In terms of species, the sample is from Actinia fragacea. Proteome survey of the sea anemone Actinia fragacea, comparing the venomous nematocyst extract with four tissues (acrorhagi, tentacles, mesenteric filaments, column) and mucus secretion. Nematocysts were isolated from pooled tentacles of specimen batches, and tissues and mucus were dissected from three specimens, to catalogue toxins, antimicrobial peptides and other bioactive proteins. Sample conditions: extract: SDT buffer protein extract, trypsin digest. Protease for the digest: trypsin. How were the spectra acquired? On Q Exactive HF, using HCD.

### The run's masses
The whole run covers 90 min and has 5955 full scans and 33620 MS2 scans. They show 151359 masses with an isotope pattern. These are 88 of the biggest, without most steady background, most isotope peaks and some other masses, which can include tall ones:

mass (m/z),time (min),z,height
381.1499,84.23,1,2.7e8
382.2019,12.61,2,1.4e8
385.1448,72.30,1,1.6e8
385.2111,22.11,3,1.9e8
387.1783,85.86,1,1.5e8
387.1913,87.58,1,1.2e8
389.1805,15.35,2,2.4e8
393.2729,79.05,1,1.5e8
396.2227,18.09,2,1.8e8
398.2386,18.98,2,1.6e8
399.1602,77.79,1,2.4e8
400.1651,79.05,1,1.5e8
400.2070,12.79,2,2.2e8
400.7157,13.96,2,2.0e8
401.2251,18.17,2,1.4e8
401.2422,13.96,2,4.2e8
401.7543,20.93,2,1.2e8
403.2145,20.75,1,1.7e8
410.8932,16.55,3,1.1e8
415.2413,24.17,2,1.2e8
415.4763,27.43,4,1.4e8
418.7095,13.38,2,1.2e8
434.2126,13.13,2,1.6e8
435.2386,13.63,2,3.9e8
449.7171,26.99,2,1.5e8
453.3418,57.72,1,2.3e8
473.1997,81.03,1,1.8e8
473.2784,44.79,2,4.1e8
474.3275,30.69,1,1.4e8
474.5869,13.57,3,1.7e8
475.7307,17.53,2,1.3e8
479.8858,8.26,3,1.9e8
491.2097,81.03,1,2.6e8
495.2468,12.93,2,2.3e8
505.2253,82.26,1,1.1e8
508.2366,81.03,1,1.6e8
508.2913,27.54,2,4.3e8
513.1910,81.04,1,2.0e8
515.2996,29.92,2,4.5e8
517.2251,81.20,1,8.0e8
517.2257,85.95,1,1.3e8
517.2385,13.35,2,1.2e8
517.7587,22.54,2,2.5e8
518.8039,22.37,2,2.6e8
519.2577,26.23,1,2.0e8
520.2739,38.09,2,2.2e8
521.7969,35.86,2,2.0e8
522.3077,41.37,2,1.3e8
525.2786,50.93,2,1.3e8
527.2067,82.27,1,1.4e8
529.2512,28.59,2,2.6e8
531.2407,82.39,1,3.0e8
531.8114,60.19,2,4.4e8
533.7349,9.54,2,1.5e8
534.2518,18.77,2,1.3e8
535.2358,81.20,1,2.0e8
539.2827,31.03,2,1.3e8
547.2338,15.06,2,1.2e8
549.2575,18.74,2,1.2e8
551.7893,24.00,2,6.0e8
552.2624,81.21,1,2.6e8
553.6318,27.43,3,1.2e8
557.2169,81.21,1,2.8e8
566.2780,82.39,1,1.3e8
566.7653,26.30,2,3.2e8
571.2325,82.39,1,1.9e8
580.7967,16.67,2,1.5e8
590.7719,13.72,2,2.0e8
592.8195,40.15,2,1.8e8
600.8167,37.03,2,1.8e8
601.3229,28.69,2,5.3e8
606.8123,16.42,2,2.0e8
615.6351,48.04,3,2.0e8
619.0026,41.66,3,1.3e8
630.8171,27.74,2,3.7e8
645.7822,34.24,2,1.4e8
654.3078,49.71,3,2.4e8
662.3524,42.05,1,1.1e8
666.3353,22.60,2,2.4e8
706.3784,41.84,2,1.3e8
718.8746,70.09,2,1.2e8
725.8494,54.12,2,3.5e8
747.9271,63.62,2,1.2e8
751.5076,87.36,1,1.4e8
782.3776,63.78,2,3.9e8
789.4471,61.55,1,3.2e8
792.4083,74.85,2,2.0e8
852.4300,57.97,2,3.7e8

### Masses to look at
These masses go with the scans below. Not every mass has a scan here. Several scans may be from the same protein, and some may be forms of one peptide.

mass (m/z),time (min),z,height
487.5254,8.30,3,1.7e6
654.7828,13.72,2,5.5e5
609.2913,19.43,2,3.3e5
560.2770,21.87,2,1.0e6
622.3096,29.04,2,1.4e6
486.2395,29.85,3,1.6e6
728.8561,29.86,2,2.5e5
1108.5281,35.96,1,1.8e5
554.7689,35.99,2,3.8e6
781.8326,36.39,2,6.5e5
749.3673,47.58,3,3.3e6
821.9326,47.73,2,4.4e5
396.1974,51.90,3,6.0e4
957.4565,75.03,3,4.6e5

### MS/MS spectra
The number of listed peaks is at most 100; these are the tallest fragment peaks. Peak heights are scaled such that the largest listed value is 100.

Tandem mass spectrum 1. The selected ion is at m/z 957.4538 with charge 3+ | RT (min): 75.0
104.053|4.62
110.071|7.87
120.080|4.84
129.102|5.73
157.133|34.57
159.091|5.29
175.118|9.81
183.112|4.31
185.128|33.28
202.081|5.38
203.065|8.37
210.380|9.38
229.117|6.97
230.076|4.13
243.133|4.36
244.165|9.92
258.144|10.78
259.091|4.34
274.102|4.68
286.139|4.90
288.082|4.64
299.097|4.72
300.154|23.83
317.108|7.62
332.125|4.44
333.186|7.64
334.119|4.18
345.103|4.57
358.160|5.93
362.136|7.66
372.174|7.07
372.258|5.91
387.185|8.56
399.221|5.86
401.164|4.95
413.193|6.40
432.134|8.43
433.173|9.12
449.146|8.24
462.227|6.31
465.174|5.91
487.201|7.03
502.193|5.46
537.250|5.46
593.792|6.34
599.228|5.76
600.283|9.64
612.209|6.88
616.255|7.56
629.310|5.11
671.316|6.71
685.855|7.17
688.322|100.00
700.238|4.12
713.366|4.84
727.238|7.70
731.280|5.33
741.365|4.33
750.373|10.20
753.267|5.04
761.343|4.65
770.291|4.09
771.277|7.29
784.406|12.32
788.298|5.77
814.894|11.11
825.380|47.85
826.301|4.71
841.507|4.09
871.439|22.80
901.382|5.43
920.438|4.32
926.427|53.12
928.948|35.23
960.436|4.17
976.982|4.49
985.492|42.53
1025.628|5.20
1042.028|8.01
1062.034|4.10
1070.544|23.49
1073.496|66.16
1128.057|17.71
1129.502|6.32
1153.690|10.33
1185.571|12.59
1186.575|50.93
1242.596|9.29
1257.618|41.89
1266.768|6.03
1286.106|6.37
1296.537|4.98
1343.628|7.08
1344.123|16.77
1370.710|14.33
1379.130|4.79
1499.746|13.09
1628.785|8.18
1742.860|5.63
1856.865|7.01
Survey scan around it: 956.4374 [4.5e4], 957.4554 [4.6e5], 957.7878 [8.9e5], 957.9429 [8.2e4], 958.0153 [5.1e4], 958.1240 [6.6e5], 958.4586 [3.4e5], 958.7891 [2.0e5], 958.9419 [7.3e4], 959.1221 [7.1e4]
Rank 1: LADSNDDGLLDP(ox)EELALFTHPEESAR
Probability: 0.90
Protein: Reticulocalbin-3 (LOC116295890, A0A6P8HTJ0, Actinia tenebrosa)
Fragment matches: 688.322 y6 | 1073.496 y9 | 926.427 y8 | 1186.575 y10 | 825.380 y7 | 985.492 y17 2+ | 1257.618 y11 | 928.948 y16 2+ | 157.133 a2 | 185.128 b2 | 300.154 b3 | 1070.544 y19 2+ | 1128.057 y20 2+ | 1370.710 y12 | 1499.746 y13 | 1185.571 y21 2+ | 814.894 y14 2+ | 750.373 y13 2+ | 175.118 y1 | 1242.596 y22 2+ | 387.185 b4 | 432.134 internal DSND | 203.065 internal DS | 1628.785 y14 | 1042.028 y18 2+ | 110.071 Imm-H | 333.186 y3 | 317.108 internal DSN | 616.255 b6 | 771.277 b8-NH3 | 685.855 y12 2+ | 372.174 internal EEL | 1856.865 y16 | 229.117 internal LD | 413.193 y7 2+ | 1286.106 y23 2+ | 593.792 y10 2+ | 1129.502 b11 | 462.227 y4 | 399.221 internal DGLL | 788.298 b8 | 599.228 b6-NH3 | 537.250 y9 2+ | 901.382 b9 | 202.081 internal SN | 731.280 b7 | 629.310 y11 2+ | 401.164 internal DDGL | 286.139 internal DGL | 120.080 Imm-F | 1379.130 y25 2+ | 299.097 internal DSN-H2O | 274.102 internal ADS | 288.082 internal DDG | 345.103 internal NDD | 243.133 internal EL | 259.091 internal EE | 741.365 y13-H2O 2+ | 230.076 internal ND | 770.291 b8-H2O

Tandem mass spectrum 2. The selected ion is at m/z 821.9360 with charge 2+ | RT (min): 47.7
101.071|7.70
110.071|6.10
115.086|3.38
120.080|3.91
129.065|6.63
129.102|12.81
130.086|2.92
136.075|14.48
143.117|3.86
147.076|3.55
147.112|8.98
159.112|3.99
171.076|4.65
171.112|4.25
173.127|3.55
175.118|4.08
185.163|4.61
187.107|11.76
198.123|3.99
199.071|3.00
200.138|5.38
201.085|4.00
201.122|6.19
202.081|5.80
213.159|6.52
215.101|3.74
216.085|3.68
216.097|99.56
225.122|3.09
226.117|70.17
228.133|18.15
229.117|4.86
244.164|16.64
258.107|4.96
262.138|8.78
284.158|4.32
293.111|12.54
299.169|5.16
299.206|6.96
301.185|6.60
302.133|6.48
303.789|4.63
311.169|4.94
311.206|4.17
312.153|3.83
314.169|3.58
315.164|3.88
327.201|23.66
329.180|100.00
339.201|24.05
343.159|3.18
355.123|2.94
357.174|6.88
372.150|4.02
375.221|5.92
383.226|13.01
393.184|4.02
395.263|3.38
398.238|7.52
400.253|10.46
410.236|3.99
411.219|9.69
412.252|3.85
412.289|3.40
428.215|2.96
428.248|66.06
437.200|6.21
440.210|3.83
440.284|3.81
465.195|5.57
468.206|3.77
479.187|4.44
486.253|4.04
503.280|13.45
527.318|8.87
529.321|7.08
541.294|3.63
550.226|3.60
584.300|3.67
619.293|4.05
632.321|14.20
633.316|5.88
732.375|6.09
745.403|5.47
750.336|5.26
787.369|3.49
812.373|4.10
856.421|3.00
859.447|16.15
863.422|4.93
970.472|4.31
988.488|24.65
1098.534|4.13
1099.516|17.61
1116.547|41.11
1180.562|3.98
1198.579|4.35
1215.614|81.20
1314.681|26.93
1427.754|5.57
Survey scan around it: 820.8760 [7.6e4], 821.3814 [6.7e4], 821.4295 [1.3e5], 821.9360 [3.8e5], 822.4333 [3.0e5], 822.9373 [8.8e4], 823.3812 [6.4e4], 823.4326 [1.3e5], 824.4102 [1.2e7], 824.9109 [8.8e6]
Rank 1: TNLVVQENIEQLDK
Probability: 0.99
Protein: Reticulocalbin-3 (LOC116295890, A0A6P8HTJ0, Actinia tenebrosa)
Fragment matches: 329.180 b3 | 216.097 b2 | 1215.614 y10 | 428.248 b4 | 1116.547 y9 | 1314.681 y11 | 988.488 y8 | 327.201 internal NLV | 228.133 internal NL | 1099.516 y9-NH3 | 859.447 y7 | 632.321 y5 | 503.280 y4 | 129.102 y1-H2O | 400.253 a4 | 411.219 b4-NH3 | 147.112 y1 | 527.318 b5 | 262.138 y2 | 101.071 Imm-Q | 357.174 internal VQE | 301.185 a3 | 213.159 internal LV | 201.122 internal LD-CO | 375.221 y3 | 1427.754 y12 | 745.403 y6 | 200.138 internal NL-CO | 258.107 internal QE | 311.169 b3-H2O | 229.117 internal LD | 185.163 internal LV-CO | 1198.579 y10-NH3 | 970.472 y8-H2O | 1098.534 y9-H2O | 486.253 y4-NH3 | 372.150 internal QEN | 410.236 b4-H2O | 312.153 b3-NH3 | 440.284 internal LVVQ | 199.071 b2-NH3 | 130.086 y1-NH3

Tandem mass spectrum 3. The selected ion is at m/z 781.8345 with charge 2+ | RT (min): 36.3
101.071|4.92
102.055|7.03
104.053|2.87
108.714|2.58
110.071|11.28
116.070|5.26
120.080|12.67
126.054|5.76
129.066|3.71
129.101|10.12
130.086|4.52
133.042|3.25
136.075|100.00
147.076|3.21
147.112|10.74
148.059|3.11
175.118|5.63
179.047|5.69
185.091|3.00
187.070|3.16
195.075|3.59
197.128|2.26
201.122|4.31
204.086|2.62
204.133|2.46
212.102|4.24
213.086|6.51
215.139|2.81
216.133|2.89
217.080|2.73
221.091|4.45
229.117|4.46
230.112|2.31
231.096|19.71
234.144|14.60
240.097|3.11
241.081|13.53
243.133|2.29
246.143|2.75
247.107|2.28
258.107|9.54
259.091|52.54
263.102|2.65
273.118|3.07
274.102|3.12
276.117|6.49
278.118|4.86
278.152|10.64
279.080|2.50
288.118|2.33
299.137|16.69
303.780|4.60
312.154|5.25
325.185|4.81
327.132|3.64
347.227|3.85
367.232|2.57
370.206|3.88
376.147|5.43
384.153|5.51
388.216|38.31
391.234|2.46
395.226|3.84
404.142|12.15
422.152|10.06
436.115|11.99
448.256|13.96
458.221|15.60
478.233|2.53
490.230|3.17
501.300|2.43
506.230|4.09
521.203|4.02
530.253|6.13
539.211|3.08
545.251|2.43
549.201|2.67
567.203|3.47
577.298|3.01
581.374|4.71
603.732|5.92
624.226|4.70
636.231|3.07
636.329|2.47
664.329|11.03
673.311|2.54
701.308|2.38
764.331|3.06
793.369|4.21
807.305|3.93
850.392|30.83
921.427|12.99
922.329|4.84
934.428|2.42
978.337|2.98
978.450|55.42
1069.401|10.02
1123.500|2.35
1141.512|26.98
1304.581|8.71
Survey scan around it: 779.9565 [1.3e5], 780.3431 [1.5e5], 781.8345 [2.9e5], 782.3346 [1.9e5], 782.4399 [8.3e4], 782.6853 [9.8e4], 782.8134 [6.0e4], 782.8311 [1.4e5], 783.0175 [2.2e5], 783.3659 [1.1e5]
Rank 1: EEYYGAGESEGIMK
Probability: 0.99
Protein: Reticulocalbin-3 (LOC116295890, A0A6P8HTJ0, Actinia tenebrosa)
Fragment matches: 136.075 Imm-Y | 978.450 y10 | 259.091 b2 | 850.392 y8 | 1141.512 y11 | 231.096 a2 | 299.137 internal YY-CO | 448.256 y4 | 241.081 b2-H2O | 921.427 y9 | 404.142 b3-H2O | 664.329 y6 | 147.112 y1 | 278.152 y2 | 129.101 y1-H2O | 422.152 b3 | 258.107 internal AGE | 1304.581 y12 | 102.055 a1 | 384.153 internal YYG | 101.071 internal GA-CO | 624.226 b5-H2O | 130.086 y1-NH3 | 221.091 internal YG | 793.369 y7 | 129.066 internal GA | 327.132 internal YY | 567.203 b4-H2O | 187.070 internal GE | 274.102 internal GES | 240.097 internal AGE-H2O | 577.298 y5 | 104.053 Imm-M | 217.080 internal ES | 391.234 y3 | 1123.500 y11-H2O

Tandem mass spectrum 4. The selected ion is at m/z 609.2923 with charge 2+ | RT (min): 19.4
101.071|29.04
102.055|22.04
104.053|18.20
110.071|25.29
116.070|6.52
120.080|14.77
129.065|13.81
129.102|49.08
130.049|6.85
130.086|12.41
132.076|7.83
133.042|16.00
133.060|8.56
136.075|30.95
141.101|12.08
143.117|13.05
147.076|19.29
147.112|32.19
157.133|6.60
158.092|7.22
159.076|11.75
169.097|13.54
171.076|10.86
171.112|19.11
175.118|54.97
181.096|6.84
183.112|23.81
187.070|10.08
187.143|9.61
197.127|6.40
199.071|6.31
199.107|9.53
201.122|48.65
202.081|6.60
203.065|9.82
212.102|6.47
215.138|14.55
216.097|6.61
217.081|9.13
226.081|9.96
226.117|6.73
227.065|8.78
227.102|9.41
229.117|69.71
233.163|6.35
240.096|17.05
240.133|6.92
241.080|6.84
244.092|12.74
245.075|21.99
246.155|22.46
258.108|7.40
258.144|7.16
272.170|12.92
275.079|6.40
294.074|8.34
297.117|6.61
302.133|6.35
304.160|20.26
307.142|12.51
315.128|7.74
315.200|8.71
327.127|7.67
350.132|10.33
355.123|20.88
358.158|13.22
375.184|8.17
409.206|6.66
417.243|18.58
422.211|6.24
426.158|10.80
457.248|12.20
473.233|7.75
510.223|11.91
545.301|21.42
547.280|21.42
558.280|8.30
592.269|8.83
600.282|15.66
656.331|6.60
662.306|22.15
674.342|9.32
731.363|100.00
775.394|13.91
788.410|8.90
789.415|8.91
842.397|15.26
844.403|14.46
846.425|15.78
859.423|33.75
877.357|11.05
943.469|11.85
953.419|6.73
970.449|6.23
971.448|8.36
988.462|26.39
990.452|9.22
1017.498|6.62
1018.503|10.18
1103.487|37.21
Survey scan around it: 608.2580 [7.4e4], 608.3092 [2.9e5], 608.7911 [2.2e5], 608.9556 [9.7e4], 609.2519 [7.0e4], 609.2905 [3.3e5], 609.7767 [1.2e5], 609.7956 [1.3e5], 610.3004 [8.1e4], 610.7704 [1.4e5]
Rank 1: LDEQGEQLER via the M+1 peak
Probability: 0.99
Protein: Synaptosomal-associated protein (LOC116295592, A0A6P8I3A1, Actinia tenebrosa)
Fragment matches: 731.363 y6 | 229.117 b2 | 175.118 y1 | 201.122 a2 | 1103.487 y9 | 859.423 y7 | 101.071 Imm-Q | 988.462 y8 | 102.055 Imm-E | 545.301 y4 | 304.160 y2 | 417.243 y3 | 600.282 p-NH3 2+ | 842.397 y7-NH3 | 358.158 b3 | 674.342 y5 | 971.448 y8-H2O iso1 | 315.128 internal EQG | 158.092 y1-NH3 | 297.117 internal EQG-H2O | 656.331 y5-H2O | 970.449 y8-H2O

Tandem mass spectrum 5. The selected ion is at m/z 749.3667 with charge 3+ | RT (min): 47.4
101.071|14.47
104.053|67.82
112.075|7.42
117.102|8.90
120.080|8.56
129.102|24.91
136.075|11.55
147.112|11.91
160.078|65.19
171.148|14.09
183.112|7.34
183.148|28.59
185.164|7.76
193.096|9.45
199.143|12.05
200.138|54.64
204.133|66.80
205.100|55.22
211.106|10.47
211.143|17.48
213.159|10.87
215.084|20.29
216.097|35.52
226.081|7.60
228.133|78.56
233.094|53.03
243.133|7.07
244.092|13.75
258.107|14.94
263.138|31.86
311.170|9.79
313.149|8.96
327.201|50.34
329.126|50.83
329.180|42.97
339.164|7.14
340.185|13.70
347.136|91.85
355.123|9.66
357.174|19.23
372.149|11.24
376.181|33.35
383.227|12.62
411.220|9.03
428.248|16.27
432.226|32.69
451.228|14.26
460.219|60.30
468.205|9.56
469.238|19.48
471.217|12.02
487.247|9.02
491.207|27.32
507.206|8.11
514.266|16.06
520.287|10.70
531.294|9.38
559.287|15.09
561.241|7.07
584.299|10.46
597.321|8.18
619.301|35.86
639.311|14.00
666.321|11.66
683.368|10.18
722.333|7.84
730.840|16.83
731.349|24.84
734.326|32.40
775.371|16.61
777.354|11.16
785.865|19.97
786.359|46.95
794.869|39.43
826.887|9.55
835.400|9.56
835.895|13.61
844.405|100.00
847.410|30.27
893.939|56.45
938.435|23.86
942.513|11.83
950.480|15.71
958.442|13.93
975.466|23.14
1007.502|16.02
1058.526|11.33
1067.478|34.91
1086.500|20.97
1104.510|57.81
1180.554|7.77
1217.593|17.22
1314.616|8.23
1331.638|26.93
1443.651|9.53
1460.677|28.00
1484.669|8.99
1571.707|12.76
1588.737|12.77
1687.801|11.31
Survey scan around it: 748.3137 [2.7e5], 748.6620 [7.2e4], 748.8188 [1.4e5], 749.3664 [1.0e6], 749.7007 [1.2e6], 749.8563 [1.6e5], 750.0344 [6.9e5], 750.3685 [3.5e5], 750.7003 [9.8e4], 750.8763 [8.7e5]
Rank 1: MTNLVVQENIEQLDKDGDGK
Probability: 0.99
Protein: Reticulocalbin-3 (LOC116295890, A0A6P8HTJ0, Actinia tenebrosa)
Fragment matches: 844.405 y15 2+ | 347.136 b3 | 228.133 internal NL | 104.053 Imm-M | 204.133 y2 | 460.219 b4 | 1104.510 y10 | 893.939 y16 2+ | 205.100 a2 | 200.138 internal NL-CO | 233.094 b2 | 329.126 b3-H2O | 327.201 internal NLV | 786.359 y14-NH3 2+ | 329.180 internal TNL | 794.869 y14 2+ | 619.301 y6 | 216.097 internal TN | 376.181 y4 | 432.226 a4 | 734.326 y7 | 847.410 y8 | 1460.677 y13 | 491.207 y5 | 1331.638 y12 | 129.102 y1-H2O | 731.349 y13 2+ iso1 | 975.466 y9 | 1086.500 y10-H2O | 215.084 b2-H2O | 785.865 y14-H2O 2+ | 357.174 internal VQE | 1217.593 y11 | 730.840 y13 2+ | 428.248 internal TNLV | 1007.502 y18 2+ | 950.480 y17 2+ | 559.287 b5 | 258.107 internal QE | 101.071 Imm-Q | 171.148 internal VV-CO | 958.442 y9-NH3 | 244.092 internal EN | 835.895 y15-NH3 2+ | 1588.737 y14 | 1571.707 y14-NH3 | 199.143 internal VV | 471.217 internal VQEN | 147.112 y1 | 666.321 y12 2+ | 1687.801 y15 | 372.149 internal QEN | 213.159 internal LV | 311.170 internal TNL-H2O | 835.400 y15-H2O 2+ | 1443.651 y13-NH3 | 531.294 a5 | 1314.616 y12-NH3 | 722.333 y13-NH3 2+ | 185.164 internal LV-CO | 226.081 internal EN-H2O | 339.164 internal VQE-H2O | 243.133 internal IE

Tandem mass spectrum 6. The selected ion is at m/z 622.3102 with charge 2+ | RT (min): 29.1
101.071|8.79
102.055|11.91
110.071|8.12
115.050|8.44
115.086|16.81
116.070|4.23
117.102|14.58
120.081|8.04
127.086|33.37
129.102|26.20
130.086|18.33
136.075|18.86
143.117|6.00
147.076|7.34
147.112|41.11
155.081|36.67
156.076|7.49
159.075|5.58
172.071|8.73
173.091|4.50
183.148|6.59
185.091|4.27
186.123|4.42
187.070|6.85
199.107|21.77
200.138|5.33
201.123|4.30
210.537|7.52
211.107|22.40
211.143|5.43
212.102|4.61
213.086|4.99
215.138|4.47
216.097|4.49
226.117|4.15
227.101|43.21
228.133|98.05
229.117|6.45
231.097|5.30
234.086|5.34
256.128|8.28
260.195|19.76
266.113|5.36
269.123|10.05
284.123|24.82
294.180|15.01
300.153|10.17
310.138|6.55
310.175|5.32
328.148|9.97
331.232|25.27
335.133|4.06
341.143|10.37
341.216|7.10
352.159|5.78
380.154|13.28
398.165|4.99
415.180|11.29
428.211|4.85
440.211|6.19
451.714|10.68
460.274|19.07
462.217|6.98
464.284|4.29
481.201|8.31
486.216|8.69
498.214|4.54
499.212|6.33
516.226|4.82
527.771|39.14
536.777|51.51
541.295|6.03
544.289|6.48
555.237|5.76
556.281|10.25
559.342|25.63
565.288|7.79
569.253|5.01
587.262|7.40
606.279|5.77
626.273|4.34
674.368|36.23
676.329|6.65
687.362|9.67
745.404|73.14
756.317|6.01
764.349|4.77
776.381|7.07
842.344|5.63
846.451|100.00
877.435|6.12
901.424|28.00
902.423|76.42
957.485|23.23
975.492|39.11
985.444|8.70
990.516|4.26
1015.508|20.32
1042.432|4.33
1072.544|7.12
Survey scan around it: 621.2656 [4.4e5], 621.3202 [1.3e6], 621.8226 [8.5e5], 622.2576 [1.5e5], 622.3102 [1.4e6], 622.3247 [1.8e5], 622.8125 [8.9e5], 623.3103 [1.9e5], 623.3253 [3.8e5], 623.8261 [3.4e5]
Rank 1: GGGPETADVEALK
Probability: 0.99
Protein: c-Myc-binding protein-like (LOC116305318, A0A6P8IUT4, Actinia tenebrosa)
Fragment matches: 846.451 y8 | 745.404 y7 | 536.777 y10 2+ | 227.101 internal PE | 147.112 y1 | 527.771 y10-H2O 2+ | 975.492 y9 | 155.081 internal GP | 674.368 y6 | 127.086 internal GP-CO | 129.102 y1-H2O | 559.342 y5 | 331.232 y3 | 284.123 internal GPE | 957.485 y9-H2O | 211.107 internal VE-H2O | 199.107 internal PE-CO | 260.195 y2 | 460.274 y4 | 130.086 y1-NH3 | 380.154 b5-H2O | 102.055 Imm-E | 415.180 internal ADVE | 341.143 internal GGPE | 556.281 y11-H2O 2+ | 300.153 internal VEA | 269.123 b4 | 328.148 internal PET | 172.071 b3 | 115.050 b2 | 481.201 b6-H2O | 565.288 y11 2+ | 1072.544 y10 | 187.070 internal AD | 310.138 internal PET-H2O | 229.117 internal VE | 499.212 b6 | 159.075 internal AD-CO | 266.113 internal GPE-H2O | 231.097 internal ET | 213.086 internal ET-H2O | 398.165 b5 | 212.102 internal GGP | 173.091 internal TA | 201.123 internal VE-CO

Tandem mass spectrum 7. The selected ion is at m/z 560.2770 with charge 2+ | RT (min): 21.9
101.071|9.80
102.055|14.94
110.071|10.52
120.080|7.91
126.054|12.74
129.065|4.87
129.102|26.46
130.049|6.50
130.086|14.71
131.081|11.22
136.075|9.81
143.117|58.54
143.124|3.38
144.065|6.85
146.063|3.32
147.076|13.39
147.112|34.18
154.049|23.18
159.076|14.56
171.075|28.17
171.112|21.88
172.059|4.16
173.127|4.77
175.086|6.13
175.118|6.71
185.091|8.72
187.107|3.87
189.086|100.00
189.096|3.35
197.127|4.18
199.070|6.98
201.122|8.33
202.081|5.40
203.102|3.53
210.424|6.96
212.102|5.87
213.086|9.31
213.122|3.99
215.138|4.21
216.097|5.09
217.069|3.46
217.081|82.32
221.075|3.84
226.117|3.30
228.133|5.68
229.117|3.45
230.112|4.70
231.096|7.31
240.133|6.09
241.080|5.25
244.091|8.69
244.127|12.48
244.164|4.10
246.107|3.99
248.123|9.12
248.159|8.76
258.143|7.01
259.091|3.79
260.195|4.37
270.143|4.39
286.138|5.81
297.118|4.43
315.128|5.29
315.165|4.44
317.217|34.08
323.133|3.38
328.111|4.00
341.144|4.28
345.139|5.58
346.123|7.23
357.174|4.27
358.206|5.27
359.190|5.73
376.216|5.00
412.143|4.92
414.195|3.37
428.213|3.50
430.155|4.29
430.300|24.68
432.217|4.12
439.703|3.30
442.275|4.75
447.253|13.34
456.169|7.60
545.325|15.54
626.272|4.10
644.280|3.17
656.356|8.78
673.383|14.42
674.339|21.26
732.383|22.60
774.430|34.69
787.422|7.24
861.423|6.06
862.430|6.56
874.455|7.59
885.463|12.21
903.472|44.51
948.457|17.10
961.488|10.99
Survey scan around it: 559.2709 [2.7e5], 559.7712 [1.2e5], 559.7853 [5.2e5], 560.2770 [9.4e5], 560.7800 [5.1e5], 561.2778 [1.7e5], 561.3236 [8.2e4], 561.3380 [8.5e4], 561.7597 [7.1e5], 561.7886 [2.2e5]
Rank 1: SEETQDIGIK
Probability: 0.99
Protein: Synaptosomal-associated protein (LOC116295592, A0A6P8I3A1, Actinia tenebrosa)
Fragment matches: 189.086 a2 | 217.081 b2 | 903.472 y8 | 774.430 y7 | 147.112 y1 | 317.217 y3 | 129.102 y1-H2O | 430.300 y4 | 545.325 y5 | 102.055 Imm-E | 130.086 y1-NH3 | 673.383 y6 | 885.463 y8-H2O | 101.071 Imm-Q | 656.356 y6-NH3 | 346.123 b3 | 199.070 b2-H2O | 286.138 internal DIG | 345.139 internal TQD | 260.195 y2 | 357.174 internal QDI | 328.111 b3-H2O | 414.195 internal QDIG

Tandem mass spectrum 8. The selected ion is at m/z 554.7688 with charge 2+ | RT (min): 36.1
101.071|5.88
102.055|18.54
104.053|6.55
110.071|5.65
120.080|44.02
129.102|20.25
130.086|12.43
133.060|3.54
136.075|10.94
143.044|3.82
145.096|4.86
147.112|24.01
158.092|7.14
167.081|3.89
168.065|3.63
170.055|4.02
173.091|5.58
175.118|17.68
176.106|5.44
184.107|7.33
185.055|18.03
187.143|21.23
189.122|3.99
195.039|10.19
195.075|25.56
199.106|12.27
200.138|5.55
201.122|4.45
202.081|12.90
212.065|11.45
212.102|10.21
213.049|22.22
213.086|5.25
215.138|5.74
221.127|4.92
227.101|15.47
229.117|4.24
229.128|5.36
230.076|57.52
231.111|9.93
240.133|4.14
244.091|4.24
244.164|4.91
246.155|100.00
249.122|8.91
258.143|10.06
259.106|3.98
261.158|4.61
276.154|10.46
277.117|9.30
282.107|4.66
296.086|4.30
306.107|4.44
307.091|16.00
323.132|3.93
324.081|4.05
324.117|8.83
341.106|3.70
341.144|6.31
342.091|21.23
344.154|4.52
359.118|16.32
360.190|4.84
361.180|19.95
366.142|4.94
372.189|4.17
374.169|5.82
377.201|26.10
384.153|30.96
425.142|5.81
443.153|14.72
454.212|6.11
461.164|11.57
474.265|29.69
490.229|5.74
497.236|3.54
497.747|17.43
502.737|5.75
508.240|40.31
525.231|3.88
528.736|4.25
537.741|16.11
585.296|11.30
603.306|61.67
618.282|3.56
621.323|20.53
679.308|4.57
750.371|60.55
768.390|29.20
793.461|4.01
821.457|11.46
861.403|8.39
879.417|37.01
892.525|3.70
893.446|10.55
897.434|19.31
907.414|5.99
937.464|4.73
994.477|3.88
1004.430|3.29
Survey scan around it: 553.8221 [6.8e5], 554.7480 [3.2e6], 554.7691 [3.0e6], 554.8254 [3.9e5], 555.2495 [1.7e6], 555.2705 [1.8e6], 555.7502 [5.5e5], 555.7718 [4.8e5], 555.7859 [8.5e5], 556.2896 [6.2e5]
Rank 1: NPEFLMTEK
Probability: 0.99
Protein: Uncharacterized protein LOC116303290 (LOC116303290, A0A6P8IQW9, Actinia tenebrosa)
Fragment matches: 120.080 Imm-F | 508.240 y4 | 879.417 y7-H2O | 768.390 y6 | 377.201 y3 | 195.075 b2-NH3 | 147.112 y1 | 621.323 y5 | 129.102 y1-H2O | 897.434 y7 | 102.055 Imm-E | 497.747 y8 2+ | 130.086 y1-NH3 | 276.154 y2 | 212.102 b2 | 258.143 y2-H2O | 324.117 b3-NH3 | 184.107 a2 | 104.053 Imm-M | 341.144 b3 | 374.169 internal PEF | 490.229 y4-H2O | 323.132 b3-H2O | 994.477 y8

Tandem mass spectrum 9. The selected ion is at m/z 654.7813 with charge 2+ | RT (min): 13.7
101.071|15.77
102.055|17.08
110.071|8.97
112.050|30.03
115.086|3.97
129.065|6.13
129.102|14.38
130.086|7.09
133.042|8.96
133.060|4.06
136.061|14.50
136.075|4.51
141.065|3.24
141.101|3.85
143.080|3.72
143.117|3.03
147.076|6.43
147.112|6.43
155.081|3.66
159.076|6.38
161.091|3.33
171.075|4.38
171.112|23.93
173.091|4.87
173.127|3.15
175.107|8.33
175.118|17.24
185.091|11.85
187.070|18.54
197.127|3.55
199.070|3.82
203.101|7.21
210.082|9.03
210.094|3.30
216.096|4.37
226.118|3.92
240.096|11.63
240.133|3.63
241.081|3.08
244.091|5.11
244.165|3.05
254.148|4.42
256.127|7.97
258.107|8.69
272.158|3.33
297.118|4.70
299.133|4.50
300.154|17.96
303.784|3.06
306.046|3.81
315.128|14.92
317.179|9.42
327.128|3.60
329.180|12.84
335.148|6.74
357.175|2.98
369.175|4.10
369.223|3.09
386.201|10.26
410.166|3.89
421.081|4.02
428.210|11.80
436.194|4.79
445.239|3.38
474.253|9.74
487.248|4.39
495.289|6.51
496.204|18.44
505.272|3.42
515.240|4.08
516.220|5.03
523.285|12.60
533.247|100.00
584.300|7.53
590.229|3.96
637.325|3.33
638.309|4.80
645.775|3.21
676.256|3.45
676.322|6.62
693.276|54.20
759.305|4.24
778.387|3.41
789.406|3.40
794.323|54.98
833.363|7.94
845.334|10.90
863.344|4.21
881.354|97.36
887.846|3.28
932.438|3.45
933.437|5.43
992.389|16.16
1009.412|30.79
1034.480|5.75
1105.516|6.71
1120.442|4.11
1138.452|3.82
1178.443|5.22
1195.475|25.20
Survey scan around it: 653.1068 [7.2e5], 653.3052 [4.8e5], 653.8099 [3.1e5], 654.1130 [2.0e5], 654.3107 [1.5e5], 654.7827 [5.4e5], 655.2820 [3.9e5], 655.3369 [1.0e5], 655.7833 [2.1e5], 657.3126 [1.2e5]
Rank 1: LGEQSTC(cam)PTC(cam)R
Probability: 0.99
Protein: E3 ubiquitin-protein ligase DZIP3-like (LOC116303851, A0A6P8IQU7, Actinia tenebrosa)
Fragment matches: 533.247 y4 | 881.354 y7 | 794.323 y6 | 693.276 y5 | 1009.412 y8 | 1195.475 y10 | 171.112 b2 | 187.070 internal GE | 496.204 y8-H2O 2+ | 300.154 b3 | 175.118 y1 | 102.055 Imm-E | 992.389 y8-NH3 | 101.071 Imm-Q | 315.128 internal GEQ | 428.210 b4 | 240.096 internal EQ-H2O | 133.042 Imm-C(cam) | 258.107 internal EQ | 335.148 y2 | 159.076 internal GE-CO | 1178.443 y10-NH3 | 516.220 y4-NH3 | 436.194 y3 | 297.118 internal GEQ-H2O | 487.248 a5 | 216.096 internal QS | 863.344 y7-H2O | 1120.442 y9-H2O | 515.240 b5 | 1138.452 y9 | 676.256 y5-NH3 | 272.158 a3 | 645.775 p-H2O 2+ | 143.117 a2

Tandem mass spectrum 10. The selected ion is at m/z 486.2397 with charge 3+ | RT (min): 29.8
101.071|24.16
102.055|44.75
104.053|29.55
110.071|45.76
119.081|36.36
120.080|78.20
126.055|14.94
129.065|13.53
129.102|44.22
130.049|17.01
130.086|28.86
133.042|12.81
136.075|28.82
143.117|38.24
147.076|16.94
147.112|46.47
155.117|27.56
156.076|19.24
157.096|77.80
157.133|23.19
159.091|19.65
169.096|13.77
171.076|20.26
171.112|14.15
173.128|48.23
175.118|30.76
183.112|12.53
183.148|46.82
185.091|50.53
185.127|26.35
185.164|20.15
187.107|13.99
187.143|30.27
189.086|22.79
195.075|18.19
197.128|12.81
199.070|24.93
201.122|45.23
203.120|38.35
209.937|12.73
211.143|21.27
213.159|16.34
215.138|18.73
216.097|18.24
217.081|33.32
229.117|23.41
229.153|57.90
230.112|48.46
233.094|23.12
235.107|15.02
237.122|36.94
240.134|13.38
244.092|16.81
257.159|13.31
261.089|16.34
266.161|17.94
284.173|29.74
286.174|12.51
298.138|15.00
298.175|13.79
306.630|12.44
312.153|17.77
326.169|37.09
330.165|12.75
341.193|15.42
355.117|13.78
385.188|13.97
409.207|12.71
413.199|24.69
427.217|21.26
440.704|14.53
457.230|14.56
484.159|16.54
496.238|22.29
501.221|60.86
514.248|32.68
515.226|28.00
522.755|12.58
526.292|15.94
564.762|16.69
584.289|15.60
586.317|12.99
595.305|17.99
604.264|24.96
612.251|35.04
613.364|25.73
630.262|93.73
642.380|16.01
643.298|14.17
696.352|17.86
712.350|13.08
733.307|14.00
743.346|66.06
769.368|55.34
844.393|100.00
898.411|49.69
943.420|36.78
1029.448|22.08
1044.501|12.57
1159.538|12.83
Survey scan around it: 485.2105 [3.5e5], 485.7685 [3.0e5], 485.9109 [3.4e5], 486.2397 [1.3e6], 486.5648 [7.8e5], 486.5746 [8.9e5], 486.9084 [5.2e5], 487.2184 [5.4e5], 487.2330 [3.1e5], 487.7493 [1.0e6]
Rank 1: SPIDTVTLEC(cam)GHK
Probability: 0.99
Protein: E3 ubiquitin-protein ligase DZIP3-like (LOC116303851, A0A6P8IQU7, Actinia tenebrosa)
Fragment matches: 844.393 y7 | 630.262 y5 | 157.096 a2 | 743.346 y6 | 501.221 y4 | 185.091 b2 | 147.112 y1 | 110.071 Imm-H | 102.055 Imm-E | 129.102 y1-H2O | 326.169 internal PID | 612.251 y5-H2O | 514.248 b5 | 284.173 y2 | 130.086 y1-NH3 | 413.199 b4 | 496.238 b5-H2O | 427.217 internal PIDT | 595.305 b6-H2O | 266.161 y2-H2O | 696.352 b7-H2O | 312.153 internal IDT-H2O | 484.159 internal EC(cam)GH | 341.193 y3 | 457.230 y12 3+ | 298.175 b3 | 355.117 internal C(cam)GH | 1159.538 y10 | 133.042 Imm-C(cam) | 330.165 internal IDT | 522.755 y9 2+ | 1044.501 y9 | 306.630 y5-H2O 2+

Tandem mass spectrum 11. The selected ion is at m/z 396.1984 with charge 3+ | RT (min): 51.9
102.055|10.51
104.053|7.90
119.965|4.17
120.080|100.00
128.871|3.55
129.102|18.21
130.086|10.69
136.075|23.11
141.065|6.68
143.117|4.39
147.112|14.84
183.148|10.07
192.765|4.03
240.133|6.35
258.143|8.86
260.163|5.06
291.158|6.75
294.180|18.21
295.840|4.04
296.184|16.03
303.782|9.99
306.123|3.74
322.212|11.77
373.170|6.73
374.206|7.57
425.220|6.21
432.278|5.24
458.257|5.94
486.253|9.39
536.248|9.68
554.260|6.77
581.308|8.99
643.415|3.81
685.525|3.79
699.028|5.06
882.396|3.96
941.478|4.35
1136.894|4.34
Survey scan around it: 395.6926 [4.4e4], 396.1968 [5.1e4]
Rank 1: KEDLFEMFK
Probability: 0.99
Protein: threonine--tRNA ligase (LOC116290783, A0A6P8HM74, Actinia tenebrosa)
Fragment matches: 120.080 Imm-F | 129.102 y1-H2O | 294.180 y2 | 147.112 y1 | 130.086 y1-NH3 | 102.055 Imm-E | 536.248 y4-H2O | 486.253 b4 | 258.143 b2 | 104.053 Imm-M | 554.260 y4 | 373.170 b3 | 240.133 b2-H2O | 425.220 y3 | 458.257 a4

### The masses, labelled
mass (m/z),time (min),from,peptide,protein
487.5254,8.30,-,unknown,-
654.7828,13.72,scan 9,LGEQSTC(cam)PTC(cam)R,E3 ubiquitin-protein ligase DZIP3-like (A0A6P8IQU7)
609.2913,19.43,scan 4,LDEQGEQLER via the M+1 peak,Synaptosomal-associated protein (A0A6P8I3A1)
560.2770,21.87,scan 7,SEETQDIGIK,Synaptosomal-associated protein (A0A6P8I3A1)
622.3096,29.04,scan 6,GGGPETADVEALK,c-Myc-binding protein-like (A0A6P8IUT4)
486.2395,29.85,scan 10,SPIDTVTLEC(cam)GHK,E3 ubiquitin-protein ligase DZIP3-like (A0A6P8IQU7)
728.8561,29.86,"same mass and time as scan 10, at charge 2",SPIDTVTLEC(cam)GHK,E3 ubiquitin-protein ligase DZIP3-like (A0A6P8IQU7)
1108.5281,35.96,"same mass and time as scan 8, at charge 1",NPEFLMTEK,Uncharacterized protein LOC116303290 (A0A6P8IQW9)
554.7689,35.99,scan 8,NPEFLMTEK,Uncharacterized protein LOC116303290 (A0A6P8IQW9)
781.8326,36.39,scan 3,EEYYGAGESEGIMK,Reticulocalbin-3 (A0A6P8HTJ0)
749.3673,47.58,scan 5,MTNLVVQENIEQLDKDGDGK,Reticulocalbin-3 (A0A6P8HTJ0)
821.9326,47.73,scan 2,TNLVVQENIEQLDK,Reticulocalbin-3 (A0A6P8HTJ0)
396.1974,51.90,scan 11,KEDLFEMFK,threonine--tRNA ligase (A0A6P8HM74)
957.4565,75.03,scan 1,LADSNDDGLLDP(ox)EELALFTHPEESAR,Reticulocalbin-3 (A0A6P8HTJ0)

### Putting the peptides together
- Scans 1, 2, 3 and 5: 4 peptides of Reticulocalbin-3 (LOC116295890, A0A6P8HTJ0, Actinia tenebrosa). These scans cover residues 165-210 and 214-227 of its 318 residues.
- Scans 4 and 7: 2 peptides of Synaptosomal-associated protein (LOC116295592, A0A6P8I3A1, Actinia tenebrosa). These scans cover residues 36-45 and 50-59 of its 212 residues.
- Scans 9 and 10: 2 peptides of E3 ubiquitin-protein ligase DZIP3-like (LOC116303851, A0A6P8IQU7, Actinia tenebrosa). These scans cover residues 340-352 and 363-373 of its 386 residues.